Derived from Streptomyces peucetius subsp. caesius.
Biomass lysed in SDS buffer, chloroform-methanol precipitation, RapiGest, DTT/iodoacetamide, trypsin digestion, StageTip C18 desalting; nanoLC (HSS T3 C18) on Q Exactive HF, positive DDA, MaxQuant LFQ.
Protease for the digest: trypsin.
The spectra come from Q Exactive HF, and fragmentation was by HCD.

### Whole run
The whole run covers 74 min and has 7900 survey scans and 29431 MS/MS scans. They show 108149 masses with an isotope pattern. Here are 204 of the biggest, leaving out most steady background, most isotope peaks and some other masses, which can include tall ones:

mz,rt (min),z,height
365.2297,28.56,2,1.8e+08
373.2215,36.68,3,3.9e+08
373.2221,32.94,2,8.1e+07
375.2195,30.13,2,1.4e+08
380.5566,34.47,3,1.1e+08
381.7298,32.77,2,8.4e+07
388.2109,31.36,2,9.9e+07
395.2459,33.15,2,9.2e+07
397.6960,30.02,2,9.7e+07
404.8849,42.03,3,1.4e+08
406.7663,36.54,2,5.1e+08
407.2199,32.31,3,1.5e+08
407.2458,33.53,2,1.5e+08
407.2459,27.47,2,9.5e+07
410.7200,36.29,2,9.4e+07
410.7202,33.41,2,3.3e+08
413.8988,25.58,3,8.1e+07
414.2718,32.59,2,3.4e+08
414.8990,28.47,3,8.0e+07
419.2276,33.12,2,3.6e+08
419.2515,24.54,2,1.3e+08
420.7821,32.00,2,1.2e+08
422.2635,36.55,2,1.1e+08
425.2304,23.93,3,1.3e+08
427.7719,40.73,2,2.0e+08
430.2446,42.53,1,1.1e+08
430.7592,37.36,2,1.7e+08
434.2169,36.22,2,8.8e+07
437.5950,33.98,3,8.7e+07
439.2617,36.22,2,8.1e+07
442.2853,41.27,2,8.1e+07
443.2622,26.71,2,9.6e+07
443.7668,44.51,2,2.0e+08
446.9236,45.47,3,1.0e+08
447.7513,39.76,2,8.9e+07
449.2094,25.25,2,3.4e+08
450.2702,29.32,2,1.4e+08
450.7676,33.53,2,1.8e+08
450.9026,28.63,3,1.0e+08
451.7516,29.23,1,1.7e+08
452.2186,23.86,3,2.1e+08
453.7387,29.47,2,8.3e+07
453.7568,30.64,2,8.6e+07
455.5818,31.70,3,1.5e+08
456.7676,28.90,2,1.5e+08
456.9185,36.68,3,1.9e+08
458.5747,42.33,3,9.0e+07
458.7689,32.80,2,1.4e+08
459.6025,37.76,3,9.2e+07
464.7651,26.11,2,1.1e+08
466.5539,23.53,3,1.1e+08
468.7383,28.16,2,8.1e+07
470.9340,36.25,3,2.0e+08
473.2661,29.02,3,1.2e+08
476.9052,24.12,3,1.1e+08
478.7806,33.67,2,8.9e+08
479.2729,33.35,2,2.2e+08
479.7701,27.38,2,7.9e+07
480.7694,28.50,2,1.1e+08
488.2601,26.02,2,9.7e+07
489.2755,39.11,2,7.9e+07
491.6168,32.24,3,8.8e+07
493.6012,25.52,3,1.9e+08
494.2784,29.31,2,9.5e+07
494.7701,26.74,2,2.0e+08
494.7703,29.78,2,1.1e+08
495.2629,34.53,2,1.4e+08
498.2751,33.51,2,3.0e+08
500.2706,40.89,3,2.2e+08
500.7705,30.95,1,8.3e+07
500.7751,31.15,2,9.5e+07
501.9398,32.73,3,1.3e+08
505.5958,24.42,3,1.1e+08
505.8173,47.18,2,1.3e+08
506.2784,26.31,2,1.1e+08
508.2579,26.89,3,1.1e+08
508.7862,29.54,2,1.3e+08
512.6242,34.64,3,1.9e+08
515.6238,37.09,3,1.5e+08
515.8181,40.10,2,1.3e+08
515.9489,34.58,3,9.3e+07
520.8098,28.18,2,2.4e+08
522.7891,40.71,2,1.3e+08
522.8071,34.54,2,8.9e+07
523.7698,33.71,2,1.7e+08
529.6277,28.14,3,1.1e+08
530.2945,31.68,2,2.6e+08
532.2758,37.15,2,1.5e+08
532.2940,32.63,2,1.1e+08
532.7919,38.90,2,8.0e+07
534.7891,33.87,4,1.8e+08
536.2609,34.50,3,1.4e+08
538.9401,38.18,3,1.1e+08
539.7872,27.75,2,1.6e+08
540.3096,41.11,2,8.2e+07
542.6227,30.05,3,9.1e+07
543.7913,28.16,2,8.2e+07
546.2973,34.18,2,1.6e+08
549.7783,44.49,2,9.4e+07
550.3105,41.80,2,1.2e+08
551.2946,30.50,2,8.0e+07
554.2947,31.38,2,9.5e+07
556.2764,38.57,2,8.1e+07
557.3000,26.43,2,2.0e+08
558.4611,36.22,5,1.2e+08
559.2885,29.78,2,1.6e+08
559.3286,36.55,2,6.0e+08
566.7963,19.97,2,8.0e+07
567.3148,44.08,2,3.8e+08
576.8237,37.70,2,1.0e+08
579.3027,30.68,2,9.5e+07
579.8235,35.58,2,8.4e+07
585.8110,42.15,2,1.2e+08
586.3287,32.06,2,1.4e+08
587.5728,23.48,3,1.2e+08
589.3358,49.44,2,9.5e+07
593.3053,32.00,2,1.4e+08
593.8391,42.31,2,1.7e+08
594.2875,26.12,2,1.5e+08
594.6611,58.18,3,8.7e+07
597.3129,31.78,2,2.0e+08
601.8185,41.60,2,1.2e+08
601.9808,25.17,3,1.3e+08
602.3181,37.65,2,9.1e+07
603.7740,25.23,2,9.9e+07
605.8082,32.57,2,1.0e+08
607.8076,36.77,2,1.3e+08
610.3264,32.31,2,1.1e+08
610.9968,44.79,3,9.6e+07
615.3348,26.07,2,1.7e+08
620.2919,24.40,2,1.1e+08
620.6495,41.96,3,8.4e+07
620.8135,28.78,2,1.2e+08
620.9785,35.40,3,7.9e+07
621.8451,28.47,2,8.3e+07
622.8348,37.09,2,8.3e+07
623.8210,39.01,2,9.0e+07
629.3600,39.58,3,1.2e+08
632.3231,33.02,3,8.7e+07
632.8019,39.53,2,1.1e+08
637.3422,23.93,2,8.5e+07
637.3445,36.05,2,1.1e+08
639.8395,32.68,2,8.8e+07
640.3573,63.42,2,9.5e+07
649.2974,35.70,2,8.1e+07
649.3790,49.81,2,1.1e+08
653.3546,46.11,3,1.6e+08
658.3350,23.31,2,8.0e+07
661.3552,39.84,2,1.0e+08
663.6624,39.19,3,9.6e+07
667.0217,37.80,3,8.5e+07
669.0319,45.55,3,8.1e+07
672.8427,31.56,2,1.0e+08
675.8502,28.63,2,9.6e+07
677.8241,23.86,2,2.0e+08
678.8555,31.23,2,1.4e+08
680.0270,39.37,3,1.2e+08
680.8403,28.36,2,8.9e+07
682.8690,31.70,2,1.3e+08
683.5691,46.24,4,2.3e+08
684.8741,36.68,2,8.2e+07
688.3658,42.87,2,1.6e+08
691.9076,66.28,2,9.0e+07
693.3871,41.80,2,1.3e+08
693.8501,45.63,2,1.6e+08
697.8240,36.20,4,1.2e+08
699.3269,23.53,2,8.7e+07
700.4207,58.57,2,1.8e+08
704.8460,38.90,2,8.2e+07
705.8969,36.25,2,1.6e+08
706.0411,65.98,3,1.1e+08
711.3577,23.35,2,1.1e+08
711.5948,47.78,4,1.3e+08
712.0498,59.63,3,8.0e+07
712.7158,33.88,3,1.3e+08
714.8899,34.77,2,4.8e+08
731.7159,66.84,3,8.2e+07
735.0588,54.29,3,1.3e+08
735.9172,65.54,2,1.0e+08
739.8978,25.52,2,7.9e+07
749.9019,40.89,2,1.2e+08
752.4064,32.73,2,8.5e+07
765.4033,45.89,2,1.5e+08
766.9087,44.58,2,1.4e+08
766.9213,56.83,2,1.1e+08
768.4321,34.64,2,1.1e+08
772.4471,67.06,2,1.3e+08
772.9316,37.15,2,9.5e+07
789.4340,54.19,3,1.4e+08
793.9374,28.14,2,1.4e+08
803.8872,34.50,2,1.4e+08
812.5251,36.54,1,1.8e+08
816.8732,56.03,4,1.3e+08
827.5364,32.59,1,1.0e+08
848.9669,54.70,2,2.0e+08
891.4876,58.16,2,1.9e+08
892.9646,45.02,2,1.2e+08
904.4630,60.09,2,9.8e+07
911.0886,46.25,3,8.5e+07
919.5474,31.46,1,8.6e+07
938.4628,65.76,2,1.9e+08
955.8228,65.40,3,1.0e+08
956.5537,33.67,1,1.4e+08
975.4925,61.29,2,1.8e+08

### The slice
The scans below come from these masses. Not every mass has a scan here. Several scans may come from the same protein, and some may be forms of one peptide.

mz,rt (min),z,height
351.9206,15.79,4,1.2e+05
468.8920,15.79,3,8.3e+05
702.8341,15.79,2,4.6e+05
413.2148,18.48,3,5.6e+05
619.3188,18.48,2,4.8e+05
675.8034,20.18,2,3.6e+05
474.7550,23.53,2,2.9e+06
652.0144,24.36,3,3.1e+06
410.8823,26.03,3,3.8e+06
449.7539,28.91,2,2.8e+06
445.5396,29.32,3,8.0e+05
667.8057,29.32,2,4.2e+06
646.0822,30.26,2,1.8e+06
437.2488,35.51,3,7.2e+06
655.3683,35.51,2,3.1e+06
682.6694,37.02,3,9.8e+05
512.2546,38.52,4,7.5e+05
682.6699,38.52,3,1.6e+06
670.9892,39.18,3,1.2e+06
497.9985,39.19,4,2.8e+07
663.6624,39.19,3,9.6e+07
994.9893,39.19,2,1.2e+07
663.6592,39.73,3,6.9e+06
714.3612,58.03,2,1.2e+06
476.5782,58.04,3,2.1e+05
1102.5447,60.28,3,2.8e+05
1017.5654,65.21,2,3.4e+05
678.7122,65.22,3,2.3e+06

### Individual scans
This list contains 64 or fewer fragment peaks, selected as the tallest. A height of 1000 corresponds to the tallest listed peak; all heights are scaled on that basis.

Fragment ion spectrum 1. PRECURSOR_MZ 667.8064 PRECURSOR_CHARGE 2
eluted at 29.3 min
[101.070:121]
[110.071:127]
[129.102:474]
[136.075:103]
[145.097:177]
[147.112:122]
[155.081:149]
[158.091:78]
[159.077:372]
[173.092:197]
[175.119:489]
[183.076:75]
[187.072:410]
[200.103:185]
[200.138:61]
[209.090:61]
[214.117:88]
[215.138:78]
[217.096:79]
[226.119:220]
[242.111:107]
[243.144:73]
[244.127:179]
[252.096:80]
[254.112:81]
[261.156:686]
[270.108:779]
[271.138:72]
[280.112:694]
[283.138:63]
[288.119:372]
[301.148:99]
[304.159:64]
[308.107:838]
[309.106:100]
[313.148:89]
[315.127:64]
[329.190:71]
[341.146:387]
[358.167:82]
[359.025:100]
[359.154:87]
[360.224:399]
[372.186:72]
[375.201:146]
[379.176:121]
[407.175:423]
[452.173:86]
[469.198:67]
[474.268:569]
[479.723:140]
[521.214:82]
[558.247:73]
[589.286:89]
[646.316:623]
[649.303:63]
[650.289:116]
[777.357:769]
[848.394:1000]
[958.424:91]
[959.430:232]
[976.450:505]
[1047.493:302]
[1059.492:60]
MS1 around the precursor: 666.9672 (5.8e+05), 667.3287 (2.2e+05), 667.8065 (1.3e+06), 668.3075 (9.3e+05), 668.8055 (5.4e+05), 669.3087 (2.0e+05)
Rank 1: DATAQAMGDVAER (0.99)
Peaks accounted for: y8 (848.394), b3-H2O (270.108), y7 (777.357), y6 (646.316), y4 (474.268), y9 (976.450), y1 (175.119), b2 (187.072), b4-H2O (341.146), a2 (159.077), b3 (288.119), y10 (1047.493), y9-NH3 (959.430), int(ATA-H2O) (226.119), int(AT) (173.092), int(AQ) (200.103), int(ATA) (244.127), int(AT-CO) (145.097), int(AT-H2O) (155.081), y3 (375.201), y9-H2O++ (479.723), immonium Q (101.070), int(TAQ) (301.148), y5 (589.286), b4 (359.154), y3-NH3 (358.167), y1-NH3 (158.091), b6 (558.247), int(AQA) (271.138), int(ATAQ) (372.186), b5-H2O (469.198), y2 (304.159), int(TAQ-H2O) (283.138)

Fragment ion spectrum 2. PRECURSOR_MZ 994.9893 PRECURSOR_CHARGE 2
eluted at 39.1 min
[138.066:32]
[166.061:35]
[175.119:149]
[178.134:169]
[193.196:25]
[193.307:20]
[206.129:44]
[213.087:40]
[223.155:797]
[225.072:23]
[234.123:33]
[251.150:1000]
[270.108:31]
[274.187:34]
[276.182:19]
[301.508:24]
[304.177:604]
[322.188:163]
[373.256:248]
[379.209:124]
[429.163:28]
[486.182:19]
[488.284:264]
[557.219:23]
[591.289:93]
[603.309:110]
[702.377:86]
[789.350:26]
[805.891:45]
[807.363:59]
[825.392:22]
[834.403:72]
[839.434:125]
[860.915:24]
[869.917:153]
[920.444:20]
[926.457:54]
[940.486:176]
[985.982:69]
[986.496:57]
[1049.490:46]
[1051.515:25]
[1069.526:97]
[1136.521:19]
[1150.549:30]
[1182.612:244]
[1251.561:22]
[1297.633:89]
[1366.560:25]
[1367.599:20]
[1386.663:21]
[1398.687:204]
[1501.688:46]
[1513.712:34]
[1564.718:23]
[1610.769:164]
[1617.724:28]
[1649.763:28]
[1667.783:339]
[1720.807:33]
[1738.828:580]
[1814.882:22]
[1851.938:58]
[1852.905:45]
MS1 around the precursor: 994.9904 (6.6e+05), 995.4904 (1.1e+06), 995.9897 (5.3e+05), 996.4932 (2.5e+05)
Rank 1: HLAGPDTDLETHVDDVVR (0.99)
Peaks accounted for: b2 (251.150), a2 (223.155), b3-H2O (304.177), y16 (1738.828), y15 (1667.783), y4 (488.284), y3 (373.256), y10 (1182.612), y12 (1398.687), y8 (940.486), y14 (1610.769), b3 (322.188), y16++ (869.917), y1 (175.119), y7 (839.434), b4 (379.209), y5 (603.309), y9 (1069.526), b6 (591.289), y11 (1297.633), y6 (702.377), y15++ (834.403), p-H2O++ (985.982), b8 (807.363), y17++ (926.457), b10 (1049.490), b14 (1501.688), y14++ (805.891), int(PD) (213.087), y13 (1513.712), y2 (274.187), y16-H2O (1720.807), int(GPD) (270.108), b11 (1150.549), y15-H2O (1649.763), int(PDTD) (429.163), b8-H2O (789.350), y9-H2O (1051.515), y16-H2O++ (860.915), y15-H2O++ (825.392), b13 (1386.663), b9 (920.444)

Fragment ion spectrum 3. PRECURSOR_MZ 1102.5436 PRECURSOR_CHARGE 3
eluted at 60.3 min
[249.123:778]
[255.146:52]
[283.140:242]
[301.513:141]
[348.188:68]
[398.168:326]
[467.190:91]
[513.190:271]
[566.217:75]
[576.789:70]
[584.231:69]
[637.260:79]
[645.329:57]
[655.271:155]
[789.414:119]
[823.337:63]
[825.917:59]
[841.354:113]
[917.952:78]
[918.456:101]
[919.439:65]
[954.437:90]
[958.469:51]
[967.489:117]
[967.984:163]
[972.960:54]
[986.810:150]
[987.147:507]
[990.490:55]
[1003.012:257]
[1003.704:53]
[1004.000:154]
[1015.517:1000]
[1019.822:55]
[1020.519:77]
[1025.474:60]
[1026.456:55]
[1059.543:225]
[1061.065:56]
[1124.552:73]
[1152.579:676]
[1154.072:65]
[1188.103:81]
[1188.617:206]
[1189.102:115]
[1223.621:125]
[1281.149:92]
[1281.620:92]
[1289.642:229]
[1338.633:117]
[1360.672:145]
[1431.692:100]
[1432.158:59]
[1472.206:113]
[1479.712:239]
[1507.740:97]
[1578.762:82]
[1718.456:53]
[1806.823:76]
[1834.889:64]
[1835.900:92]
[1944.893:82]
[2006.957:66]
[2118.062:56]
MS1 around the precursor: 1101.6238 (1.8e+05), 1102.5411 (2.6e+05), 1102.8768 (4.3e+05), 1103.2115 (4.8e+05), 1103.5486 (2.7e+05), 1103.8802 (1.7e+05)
Rank 1: TFVPGQDDAAWLAVNAAAFAHHPEQGSLTQR (0.99)
Peaks accounted for: y9 (1015.517), b2 (249.123), y10 (1152.579), y28+++ isotope (987.147), int(PGQD) (398.168), int(PGQDD) (513.190), y19++ (1003.012), int(PGQ) (283.140), y28++ (1479.712), y11 (1289.642), y20++ (1059.543), y18++ isotope (967.984), y28+++ (986.810), y12 (1360.672), y23++ (1223.621), y7 (789.414), y18++ (967.489), y25++ (1338.633), y8 (918.456), y13 (1507.740), y17 isotope (1835.900), y24++ (1281.149), y14 (1578.762), y22++ (1188.103), y17++ (917.952), y10++ (576.789), int(PGQDDA) (584.231), b3 (348.188), y17 (1834.889), y11++ (645.329), y20 (2118.062), y18-H2O++ (958.469)

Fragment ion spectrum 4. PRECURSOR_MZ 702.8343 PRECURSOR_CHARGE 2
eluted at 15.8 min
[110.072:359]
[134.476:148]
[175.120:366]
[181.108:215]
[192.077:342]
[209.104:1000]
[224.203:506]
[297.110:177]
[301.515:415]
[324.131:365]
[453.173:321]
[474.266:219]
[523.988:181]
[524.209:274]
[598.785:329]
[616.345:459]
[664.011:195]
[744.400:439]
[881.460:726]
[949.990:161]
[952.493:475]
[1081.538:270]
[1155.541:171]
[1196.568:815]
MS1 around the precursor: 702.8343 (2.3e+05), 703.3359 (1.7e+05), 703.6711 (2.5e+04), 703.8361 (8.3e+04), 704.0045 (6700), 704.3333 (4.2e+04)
Rank 1: AHDEAHQAAAVER (0.99)
Peaks accounted for: b2 (209.104), y11 (1196.568), y8 (881.460), y9 (952.493), y6 (616.345), y7 (744.400), y1 (175.120), b3 (324.131), immonium H (110.072), y11++ (598.785), b4 (453.173), b5 (524.209), y10 (1081.538), y4 (474.266), a2 (181.108)

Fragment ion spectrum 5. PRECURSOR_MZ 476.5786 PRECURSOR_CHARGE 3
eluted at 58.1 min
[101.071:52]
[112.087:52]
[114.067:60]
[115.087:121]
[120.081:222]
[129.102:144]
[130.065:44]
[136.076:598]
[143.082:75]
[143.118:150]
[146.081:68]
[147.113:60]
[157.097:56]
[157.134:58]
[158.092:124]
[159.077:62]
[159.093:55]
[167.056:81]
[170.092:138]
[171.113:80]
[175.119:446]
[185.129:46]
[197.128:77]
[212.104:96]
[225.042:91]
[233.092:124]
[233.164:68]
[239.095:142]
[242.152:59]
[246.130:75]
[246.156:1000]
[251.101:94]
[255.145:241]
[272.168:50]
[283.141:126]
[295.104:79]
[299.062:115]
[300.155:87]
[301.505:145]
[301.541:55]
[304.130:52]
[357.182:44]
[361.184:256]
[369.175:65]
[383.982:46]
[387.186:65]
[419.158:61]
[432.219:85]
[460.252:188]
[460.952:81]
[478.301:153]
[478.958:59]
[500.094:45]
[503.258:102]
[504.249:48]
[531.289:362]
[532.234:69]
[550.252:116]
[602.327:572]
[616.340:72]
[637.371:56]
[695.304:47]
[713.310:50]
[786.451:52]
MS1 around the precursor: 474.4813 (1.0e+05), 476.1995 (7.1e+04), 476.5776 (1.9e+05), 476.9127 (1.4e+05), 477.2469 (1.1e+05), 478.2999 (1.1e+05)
Rank 1: YSALDYLAAVDAR (0.99)
Peaks accounted for: y2 (246.156), immonium Y (136.076), y6 (602.327), y1 (175.119), y5 (531.289), y3 (361.184), y4 (460.252), int(AV-CO) (143.118), y1-NH3 (158.092), b2-H2O (233.092), int(AA-CO) (115.087), b5 (550.252), b2 (251.101), int(ALD) (300.155), int(AV) (171.113), int(AA) (143.082), int(SALD) (387.186), int(SA) (159.077), int(AAV) (242.152), int(AL-CO) (157.134), immonium R-NH3 (112.087), b3-H2O (304.130), b6 (713.310), b6-H2O (695.304), int(AL) (185.129)

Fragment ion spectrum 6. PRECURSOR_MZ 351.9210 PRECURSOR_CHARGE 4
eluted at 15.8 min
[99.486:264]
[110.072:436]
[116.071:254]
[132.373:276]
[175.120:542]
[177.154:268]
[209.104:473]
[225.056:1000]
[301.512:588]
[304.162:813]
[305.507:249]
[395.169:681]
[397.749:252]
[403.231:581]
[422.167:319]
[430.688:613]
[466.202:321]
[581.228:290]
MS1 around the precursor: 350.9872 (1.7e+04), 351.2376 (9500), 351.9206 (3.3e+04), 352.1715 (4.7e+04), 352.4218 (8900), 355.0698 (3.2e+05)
Rank 1: AHDEAHQAAAVER (0.99)
Peaks accounted for: y2 (304.162), b7++ (395.169), b8++ (430.688), y3 (403.231), y1 (175.120), b2 (209.104), immonium H (110.072), b9++ (466.202)

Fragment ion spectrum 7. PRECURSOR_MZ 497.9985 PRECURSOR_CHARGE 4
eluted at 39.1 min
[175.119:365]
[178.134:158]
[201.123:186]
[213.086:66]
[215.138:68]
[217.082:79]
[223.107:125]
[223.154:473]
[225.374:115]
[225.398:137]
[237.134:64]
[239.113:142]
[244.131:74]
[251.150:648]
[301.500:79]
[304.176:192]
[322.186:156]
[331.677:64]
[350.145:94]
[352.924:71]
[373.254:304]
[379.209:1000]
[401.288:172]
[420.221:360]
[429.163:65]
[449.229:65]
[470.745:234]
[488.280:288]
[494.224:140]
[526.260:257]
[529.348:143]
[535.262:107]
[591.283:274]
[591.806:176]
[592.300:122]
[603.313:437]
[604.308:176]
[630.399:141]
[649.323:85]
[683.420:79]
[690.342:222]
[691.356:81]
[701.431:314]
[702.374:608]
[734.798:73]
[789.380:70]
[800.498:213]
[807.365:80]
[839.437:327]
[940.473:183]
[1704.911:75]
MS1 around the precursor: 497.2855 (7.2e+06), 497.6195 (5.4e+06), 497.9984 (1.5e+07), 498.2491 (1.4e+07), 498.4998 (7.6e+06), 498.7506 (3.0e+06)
Same neutral mass as scan 2, at another charge and at about the same time. Shared peaks include that scan's b8, y1, y3, y4, y5, y6, y7 and y8.
Rank 1: HLAGPDTDLETHVDDVVR (0.99)
Peaks accounted for: b4 (379.209), b2 (251.150), y6 (702.374), a2 (223.154), y5 (603.313), y1 (175.119), y7++ (420.221), y7 (839.437), y3 (373.254), y4 (488.280), b6 (591.283), y9-H2O++ (526.260), y8++ (470.745), b3-H2O (304.176), y8 (940.473), y10++ (591.806), b3 (322.186), int(TH) (239.113), y9++ (535.262), y11++ (649.323), b8 (807.365), int(DT) (217.082), int(PD) (213.086), int(PDTD) (429.163), int(HV) (237.134)
Likely co-fragmented peptide: SYKDPVVATQIIR, charge 3, m/z 497.28; its peaks: y3 (401.288), b4 (494.224), y4 (529.348), b6 (690.342), y6 (701.431), y7 (800.498)

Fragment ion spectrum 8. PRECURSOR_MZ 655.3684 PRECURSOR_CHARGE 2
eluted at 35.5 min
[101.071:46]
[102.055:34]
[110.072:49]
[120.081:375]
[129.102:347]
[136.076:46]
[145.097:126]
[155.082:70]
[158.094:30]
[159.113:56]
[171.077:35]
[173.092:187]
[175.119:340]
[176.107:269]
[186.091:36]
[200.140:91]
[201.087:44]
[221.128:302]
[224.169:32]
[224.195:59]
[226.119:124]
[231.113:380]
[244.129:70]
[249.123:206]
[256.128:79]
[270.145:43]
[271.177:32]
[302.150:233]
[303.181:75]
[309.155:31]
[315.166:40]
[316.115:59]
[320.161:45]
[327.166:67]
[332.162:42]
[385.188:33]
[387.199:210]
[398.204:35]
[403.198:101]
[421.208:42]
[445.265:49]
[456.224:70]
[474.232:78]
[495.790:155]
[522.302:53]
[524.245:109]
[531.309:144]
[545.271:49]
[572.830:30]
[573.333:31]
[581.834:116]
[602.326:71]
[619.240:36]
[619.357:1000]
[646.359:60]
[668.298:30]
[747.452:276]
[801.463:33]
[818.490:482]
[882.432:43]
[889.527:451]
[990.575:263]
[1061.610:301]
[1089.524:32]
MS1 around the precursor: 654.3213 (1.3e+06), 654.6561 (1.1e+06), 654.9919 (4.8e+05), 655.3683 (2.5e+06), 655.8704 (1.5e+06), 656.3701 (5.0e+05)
Rank 1: FTATAAKPSFIR (0.99)
Peaks accounted for: y5 (619.357), y7 (818.490), y8 (889.527), b2-H2O (231.113), immonium F (120.081), y1 (175.119), a2 (221.128), y10 (1061.610), y6 (747.452), y9 (990.575), b3-H2O (302.150), b2 (249.123), int(TA) (173.092), y9++ (495.790), y10++ (531.309), int(TA-CO) (145.097), int(ATA-H2O) (226.119), y11++ (581.834), b4-H2O (403.198), int(AK) (200.140), b5-H2O (474.232), y5-NH3 (602.326), int(ATA) (244.129), int(TA-H2O) (155.082), p-H2O++ (646.359), y4 (522.302), y8++ (445.265), b6-H2O (545.271), b3 (320.161), b4 (421.208), int(PSF) (332.162), int(ATAA) (315.166), y7-NH3 (801.463), y2-NH3 (271.177), y11-H2O++ isotope (573.333), y1-NH3 (158.094), y11-H2O++ (572.830)

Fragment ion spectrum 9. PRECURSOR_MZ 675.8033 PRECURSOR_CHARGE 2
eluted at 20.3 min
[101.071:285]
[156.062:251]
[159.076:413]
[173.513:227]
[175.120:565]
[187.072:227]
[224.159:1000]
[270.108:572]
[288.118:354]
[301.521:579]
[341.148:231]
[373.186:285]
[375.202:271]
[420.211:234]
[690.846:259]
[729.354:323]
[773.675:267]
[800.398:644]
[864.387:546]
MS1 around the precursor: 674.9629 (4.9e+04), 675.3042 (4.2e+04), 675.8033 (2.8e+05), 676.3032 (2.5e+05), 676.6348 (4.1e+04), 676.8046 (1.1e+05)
Relative to scan 1, the neutral mass is about 15.99 Da heavier. Shared peaks include that scan's b2, b3, y1 and y3. Shifted by that mass: that scan's y8 to 864.387.
Rank 1: DATAQAM[Oxidation]GDVAER (0.90)
Peaks accounted for: y8-CH4SO (800.398), b3-H2O (270.108), y1 (175.120), y8 (864.387), a2 (159.076), b3 (288.118), y7-CH4SO (729.354), immonium Q (101.071), y3 (375.202), b4-H2O (341.148), b2 (187.072)

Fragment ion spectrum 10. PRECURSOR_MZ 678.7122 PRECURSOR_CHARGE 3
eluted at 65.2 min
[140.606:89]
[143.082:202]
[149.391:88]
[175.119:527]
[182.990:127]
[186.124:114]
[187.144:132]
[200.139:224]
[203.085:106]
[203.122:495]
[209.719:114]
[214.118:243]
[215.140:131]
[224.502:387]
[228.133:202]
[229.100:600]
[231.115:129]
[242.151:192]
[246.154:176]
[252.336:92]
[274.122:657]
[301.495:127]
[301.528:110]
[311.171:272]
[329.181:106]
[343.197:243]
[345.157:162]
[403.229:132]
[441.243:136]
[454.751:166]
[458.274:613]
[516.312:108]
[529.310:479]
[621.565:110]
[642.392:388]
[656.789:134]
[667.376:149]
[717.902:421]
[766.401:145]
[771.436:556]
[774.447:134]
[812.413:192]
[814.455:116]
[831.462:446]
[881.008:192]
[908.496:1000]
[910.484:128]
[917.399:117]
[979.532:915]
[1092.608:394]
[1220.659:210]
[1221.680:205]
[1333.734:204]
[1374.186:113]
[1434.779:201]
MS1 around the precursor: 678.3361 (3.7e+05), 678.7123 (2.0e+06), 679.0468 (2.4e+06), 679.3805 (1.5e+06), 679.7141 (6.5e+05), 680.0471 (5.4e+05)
Rank 1: AAMVNLTLQLAHELAPSVR (0.99)
Peaks accounted for: y8 (908.496), y9 (979.532), b3 (274.122), y4 (458.274), y7 (771.436), y1 (175.119), int(MV-CO) (203.122), y5 (529.310), y15++ (831.462), y13++ (717.902), y10 (1092.608), y6 (642.392), int(NLT-H2O) (311.171), int(VN) (214.118), int(TLQ) (343.197), int(NL-CO) (200.139), y11 (1220.659), y12 (1333.734), int(NL) (228.133), b2 (143.082), y13 (1434.779), y16++ (881.008), int(LQ) (242.151), y8++ (454.751), int(MVN) (345.157), y12++ (667.376), y4-NH3 (441.243), y14++ (774.447), int(LT-CO) (187.144), int(LT) (215.140), int(MV) (231.115), b8 (814.455), int(VN-CO) (186.124), int(AM) (203.085), int(NLT) (329.181)

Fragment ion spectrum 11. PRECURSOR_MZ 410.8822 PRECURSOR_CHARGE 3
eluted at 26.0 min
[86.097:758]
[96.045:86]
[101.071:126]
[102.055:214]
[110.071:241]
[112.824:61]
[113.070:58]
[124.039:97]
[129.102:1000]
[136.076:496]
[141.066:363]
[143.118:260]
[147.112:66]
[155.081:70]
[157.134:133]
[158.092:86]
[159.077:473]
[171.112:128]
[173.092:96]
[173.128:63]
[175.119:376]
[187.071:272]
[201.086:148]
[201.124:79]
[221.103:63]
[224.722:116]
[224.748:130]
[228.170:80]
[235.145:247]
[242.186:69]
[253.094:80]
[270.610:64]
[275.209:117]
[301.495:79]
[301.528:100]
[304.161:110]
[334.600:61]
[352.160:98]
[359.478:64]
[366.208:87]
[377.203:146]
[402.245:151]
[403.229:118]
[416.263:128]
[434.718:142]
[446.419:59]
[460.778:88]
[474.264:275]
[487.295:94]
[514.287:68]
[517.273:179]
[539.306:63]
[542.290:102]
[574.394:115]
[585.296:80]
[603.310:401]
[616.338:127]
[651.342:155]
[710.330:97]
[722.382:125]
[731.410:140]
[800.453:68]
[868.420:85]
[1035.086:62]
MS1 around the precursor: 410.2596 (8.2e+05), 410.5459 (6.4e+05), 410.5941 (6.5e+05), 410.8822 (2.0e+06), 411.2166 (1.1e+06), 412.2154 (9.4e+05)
Rank 1: GEEALKEAVER (0.99)
Peaks accounted for: immonium L/I (86.097), a2 (159.077), y5 (603.310), y1 (175.119), y4 (474.264), b2 (187.071), immonium E (102.055), y6 (731.410), y3 (403.229), y2 (304.161), y6++ (366.208), y1-NH3 (158.092), y5-H2O (585.296)

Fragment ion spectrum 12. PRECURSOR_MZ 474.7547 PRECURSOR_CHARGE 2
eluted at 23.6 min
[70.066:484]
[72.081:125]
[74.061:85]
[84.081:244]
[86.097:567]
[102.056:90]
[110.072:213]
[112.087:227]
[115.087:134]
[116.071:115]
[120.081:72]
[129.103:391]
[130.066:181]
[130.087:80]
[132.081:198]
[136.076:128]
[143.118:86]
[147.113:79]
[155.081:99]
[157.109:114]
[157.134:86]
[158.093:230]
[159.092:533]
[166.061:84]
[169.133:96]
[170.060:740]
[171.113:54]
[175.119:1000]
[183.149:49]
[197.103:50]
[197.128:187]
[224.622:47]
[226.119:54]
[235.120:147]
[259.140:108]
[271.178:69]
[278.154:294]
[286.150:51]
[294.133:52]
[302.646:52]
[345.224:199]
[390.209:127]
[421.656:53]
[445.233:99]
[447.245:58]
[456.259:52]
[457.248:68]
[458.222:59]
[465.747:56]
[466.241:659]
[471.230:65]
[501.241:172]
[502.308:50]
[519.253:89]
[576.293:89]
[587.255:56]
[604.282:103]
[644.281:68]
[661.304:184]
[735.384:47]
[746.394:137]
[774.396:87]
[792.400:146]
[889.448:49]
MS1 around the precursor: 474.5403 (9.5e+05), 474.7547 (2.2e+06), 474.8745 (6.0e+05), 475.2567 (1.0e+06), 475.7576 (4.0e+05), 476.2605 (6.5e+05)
Rank 1: RGFNEGLR (0.99)
Peaks accounted for: y1 (175.119), p-NH3++ (466.241), immonium L/I (86.097), y1-NH3 (158.093), immonium R-NH3 (112.087), y3 (345.224), b6 (661.304), y7 (792.400), a7 (746.394), y1-H2O (157.109), b5 (604.282), immonium E (102.056), a5 (576.293), b7 (774.396), immonium F (120.081), y2-NH3 (271.178), b6-NH3 (644.281), y4-NH3 (457.248), b4-NH3 (458.222), p-H2O++ (465.747), b5-NH3 (587.255), y4-H2O (456.259), b5++ (302.646), b5-NH3++ (294.133), y5-NH3++ (286.150), b2-NH3 (197.103), y6 (735.384)

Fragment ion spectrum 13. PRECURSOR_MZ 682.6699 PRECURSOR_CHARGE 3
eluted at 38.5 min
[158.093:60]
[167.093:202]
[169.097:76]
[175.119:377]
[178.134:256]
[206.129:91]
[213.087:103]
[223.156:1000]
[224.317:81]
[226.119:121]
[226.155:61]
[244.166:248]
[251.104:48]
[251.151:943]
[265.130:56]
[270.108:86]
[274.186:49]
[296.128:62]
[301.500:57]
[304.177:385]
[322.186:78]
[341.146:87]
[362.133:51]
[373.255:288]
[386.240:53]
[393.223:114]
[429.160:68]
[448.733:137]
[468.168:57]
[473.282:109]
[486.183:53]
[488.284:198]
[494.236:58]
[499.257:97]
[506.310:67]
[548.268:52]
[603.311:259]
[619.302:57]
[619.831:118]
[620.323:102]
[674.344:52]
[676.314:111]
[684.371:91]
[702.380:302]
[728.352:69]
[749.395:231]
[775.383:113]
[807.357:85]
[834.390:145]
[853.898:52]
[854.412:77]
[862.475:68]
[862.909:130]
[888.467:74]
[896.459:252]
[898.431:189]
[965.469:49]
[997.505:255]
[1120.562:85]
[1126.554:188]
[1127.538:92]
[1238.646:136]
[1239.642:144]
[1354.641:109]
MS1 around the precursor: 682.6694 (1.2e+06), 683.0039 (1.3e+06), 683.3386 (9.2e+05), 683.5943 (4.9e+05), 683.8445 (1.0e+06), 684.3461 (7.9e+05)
Relative to scan 7, this peptide measures about 57.02 Da heavier. Shared peaks include scan 7's b2, b3, b8, y1, y3, y4, y5 and y6. Moved by the same mass, divided by the ion's charge: scan 7's y7 to 896.459, y7++ to 448.733, y8 to 997.505, y8++ to 499.257, y10++ to 620.323.
Rank 1: HLAGPDTDLETH[Carbamidomethyl]VDDVVR (0.90)
Peaks accounted for: a2 (223.156), b2 (251.151), b3-H2O (304.177), y1 (175.119), y6 (702.380), y3 (373.255), y5 (603.311), y8 (997.505), y7 (896.459), y4 (488.284), y16++ (898.431), y9 (1126.554), y14++ (834.390), y10 (1239.642), y7++ (448.733), y15++ (862.909), int(AGP) (226.119), y11 (1354.641), int(PD) (213.087), y10++ (620.323), y8++ (499.257), y6-H2O (684.371), int(AGPD) (341.146), int(GPD) (270.108), b8 (807.357), b3 (322.186), y12++ (728.352), int(PDTD) (429.160), y1-NH3 (158.093), y15-H2O++ (853.898), y2 (274.186)

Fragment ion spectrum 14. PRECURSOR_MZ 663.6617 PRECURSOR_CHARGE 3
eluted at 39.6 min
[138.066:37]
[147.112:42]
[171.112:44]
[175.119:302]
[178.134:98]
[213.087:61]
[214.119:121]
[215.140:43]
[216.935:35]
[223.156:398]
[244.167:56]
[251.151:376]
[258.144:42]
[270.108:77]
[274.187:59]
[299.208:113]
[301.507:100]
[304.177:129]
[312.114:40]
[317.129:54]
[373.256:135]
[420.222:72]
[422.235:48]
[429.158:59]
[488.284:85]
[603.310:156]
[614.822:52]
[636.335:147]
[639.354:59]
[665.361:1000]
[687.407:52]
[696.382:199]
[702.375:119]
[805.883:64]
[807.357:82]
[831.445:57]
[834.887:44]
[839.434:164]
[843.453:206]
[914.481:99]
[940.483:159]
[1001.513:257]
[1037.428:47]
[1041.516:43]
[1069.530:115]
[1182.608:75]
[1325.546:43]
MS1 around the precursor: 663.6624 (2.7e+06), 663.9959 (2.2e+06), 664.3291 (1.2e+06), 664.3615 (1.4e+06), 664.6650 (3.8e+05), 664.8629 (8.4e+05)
Same neutral mass as scan 2, at another charge and at about the same time. Recurring here: that scan's y4, y5, y6, y7, y8, y9, y10 and y14++.
Rank 1: HLAGPDTDLETHVDDVVR (0.99)
Peaks accounted for: a2 (223.156), b2 (251.151), y1 (175.119), y7 (839.434), y8 (940.483), y5 (603.310), y3 (373.256), b3-H2O (304.177), y6 (702.375), y9 (1069.530), y4 (488.284), b8 (807.357), int(GPD) (270.108), y10 (1182.608), y7++ (420.222), y14++ (805.883), int(PD) (213.087), y2 (274.187)

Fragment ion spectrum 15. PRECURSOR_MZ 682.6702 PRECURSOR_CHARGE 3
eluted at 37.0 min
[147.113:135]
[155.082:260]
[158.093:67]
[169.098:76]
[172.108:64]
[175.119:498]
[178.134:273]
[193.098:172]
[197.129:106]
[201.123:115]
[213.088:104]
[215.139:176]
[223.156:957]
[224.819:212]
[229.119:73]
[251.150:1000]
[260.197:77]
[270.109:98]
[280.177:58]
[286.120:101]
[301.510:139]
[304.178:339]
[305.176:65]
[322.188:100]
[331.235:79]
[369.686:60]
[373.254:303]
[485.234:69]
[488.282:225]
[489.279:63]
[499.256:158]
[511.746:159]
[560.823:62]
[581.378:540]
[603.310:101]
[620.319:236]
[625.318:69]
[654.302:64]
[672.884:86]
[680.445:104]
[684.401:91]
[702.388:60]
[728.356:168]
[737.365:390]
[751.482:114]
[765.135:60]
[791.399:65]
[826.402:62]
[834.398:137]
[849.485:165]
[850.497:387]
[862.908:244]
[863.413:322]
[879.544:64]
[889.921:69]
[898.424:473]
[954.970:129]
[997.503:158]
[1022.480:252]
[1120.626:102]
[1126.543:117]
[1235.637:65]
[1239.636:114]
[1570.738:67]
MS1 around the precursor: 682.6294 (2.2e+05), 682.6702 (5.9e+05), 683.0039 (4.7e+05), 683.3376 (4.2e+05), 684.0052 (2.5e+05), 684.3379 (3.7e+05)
The same precursor as scan 13. Shared peaks include scan 13's y8++, y9, y10, y10++, y12++, y14++, y15++ and y16++.
Rank 1: HLAGPDTDLETH[Carbamidomethyl]VDDVVR (0.70)
Peaks accounted for: b2 (251.150), a2 (223.156), y1 (175.119), y16++ (898.424), b3-H2O (304.178), y15++ isotope (863.413), y3 (373.254), int(GP) (155.082), y15++ (862.908), y10++ (620.319), y4 (488.282), y12++ (728.356), y8++ (499.256), y8 (997.503), y14++ (834.398), y17++ (954.970), y9 (1126.543), int(DL-CO) (201.123), y10 (1239.636), int(PD) (213.088), y5 (603.310), b3 (322.188), int(GPD) (270.109), int(DL) (229.119), y16-NH3++ (889.921), y13 (1570.738), y1-NH3 (158.093)

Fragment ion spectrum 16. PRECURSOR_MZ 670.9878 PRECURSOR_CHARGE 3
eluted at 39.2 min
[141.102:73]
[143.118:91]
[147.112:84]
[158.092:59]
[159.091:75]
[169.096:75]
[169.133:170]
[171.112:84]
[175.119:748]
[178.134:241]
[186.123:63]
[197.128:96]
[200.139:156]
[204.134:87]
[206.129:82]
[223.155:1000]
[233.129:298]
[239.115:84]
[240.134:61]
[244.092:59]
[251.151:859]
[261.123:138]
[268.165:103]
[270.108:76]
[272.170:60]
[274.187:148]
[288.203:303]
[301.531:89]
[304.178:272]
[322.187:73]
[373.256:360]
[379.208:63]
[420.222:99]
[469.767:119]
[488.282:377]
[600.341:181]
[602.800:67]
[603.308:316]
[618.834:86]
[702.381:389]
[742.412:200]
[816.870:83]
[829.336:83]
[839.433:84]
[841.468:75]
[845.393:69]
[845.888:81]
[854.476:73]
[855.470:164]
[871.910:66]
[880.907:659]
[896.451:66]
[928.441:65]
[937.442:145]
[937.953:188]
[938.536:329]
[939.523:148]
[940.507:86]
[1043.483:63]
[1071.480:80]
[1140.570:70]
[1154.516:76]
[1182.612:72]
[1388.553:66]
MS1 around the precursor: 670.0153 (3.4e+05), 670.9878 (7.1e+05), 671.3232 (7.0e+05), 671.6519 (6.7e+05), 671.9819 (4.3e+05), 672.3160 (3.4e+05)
Compared with scan 7, the neutral mass is about 21.98 Da heavier. Recurring here: scan 7's b4, y1, y3, y4, y5, y6, y7 and y7++. Moved by the same mass: scan 7's b8 to 829.336.
Rank 1: HLAGPDTDLETHVDDVVR + a sodium ion in place of a proton (+21.982 Da) (site open) (0.90)
Peaks accounted for: a2 (223.155), b2 (251.151), y1 (175.119), y16++ (880.907), y6 (702.381), y4 (488.282), y3 (373.256), y5 (603.308), b3-H2O (304.178), y2 (274.187), y17++ (937.442), y7++ (420.222), y7 (839.433), int(TH) (239.115), y14++ (816.870), b8 (829.336), y15++ isotope (845.888), b10 (1071.480), b11-H2O (1154.516), int(GPD) (270.108), b3 (322.187), y10 (1182.612), y15++ (845.393), y16-H2O++ (871.910), y17-H2O++ (928.441), b4 (379.208), y1-NH3 (158.092)

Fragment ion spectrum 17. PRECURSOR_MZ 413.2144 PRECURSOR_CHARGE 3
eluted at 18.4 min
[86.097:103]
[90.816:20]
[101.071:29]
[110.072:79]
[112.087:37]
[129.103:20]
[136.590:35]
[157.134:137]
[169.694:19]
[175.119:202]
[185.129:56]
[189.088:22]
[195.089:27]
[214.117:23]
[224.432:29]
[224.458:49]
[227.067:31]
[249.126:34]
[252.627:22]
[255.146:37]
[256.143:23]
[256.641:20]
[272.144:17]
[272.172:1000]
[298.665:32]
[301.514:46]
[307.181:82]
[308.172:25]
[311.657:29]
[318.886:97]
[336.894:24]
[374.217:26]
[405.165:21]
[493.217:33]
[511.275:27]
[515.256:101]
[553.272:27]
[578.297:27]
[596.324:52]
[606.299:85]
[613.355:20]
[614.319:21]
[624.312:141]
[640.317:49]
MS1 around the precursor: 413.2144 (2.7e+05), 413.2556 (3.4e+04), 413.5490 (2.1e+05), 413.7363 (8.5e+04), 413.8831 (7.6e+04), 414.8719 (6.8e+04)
Rank 1: IGHGTSAVQDPR (0.99)
Peaks accounted for: y2 (272.172), y1 (175.119), b7 (624.312), immonium L/I (86.097), y4 (515.256), b7-H2O (606.299), immonium H (110.072), immonium R-NH3 (112.087), y2-NH3 (255.146), y2++ (136.590), y4-H2O++ (249.126), y5-H2O++ (298.665), immonium Q (101.071), int(GH) (195.089), b6 (553.272), b3 (308.172), int(TS) (189.088), y5 (614.319)

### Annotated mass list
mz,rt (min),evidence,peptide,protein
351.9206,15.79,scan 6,AHDEAHQAAAVER,SDR family oxidoreductase (A0ABY6I1U5)
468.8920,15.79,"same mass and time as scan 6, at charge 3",AHDEAHQAAAVER,SDR family oxidoreductase (A0ABY6I1U5)
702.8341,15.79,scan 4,AHDEAHQAAAVER,SDR family oxidoreductase (A0ABY6I1U5)
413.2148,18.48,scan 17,IGHGTSAVQDPR,-
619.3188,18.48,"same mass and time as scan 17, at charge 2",IGHGTSAVQDPR,-
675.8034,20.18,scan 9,DATAQAM[Oxidation]GDVAER,-
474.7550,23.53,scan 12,RGFNEGLR,-
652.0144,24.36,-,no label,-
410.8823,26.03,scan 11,GEEALKEAVER,SDR family oxidoreductase (A0ABY6I1U5)
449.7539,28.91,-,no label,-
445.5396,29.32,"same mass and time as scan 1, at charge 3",DATAQAMGDVAER,-
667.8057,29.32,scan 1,DATAQAMGDVAER,-
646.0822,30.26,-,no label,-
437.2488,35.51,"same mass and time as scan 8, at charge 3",FTATAAKPSFIR,-
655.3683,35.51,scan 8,FTATAAKPSFIR,-
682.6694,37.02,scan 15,HLAGPDTDLETH[Carbamidomethyl]VDDVVR (uncertain),-
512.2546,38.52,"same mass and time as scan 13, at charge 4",HLAGPDTDLETH[Carbamidomethyl]VDDVVR,-
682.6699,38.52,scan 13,HLAGPDTDLETH[Carbamidomethyl]VDDVVR,-
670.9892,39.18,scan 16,HLAGPDTDLETHVDDVVR with a sodium ion in place of a proton (+21.982 Da) (unlocalised),-
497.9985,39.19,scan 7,HLAGPDTDLETHVDDVVR,-
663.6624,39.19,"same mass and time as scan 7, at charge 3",HLAGPDTDLETHVDDVVR,-
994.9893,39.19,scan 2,HLAGPDTDLETHVDDVVR,-
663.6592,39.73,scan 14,HLAGPDTDLETHVDDVVR,-
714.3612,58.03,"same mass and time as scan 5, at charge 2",YSALDYLAAVDAR,-
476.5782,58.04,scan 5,YSALDYLAAVDAR,-
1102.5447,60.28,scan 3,TFVPGQDDAAWLAVNAAAFAHHPEQGSLTQR,-
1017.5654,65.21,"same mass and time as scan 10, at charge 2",AAMVNLTLQLAHELAPSVR,SDR family oxidoreductase (A0ABY6I1U5)
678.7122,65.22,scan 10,AAMVNLTLQLAHELAPSVR,SDR family oxidoreductase (A0ABY6I1U5)

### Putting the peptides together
- Scans 4, 6, 10 and 11: 3 peptides of SDR family oxidoreductase (OGH68_05385, A0ABY6I1U5). These scans cover residues 48-58, 71-83 and 168-186 of its 259 residues.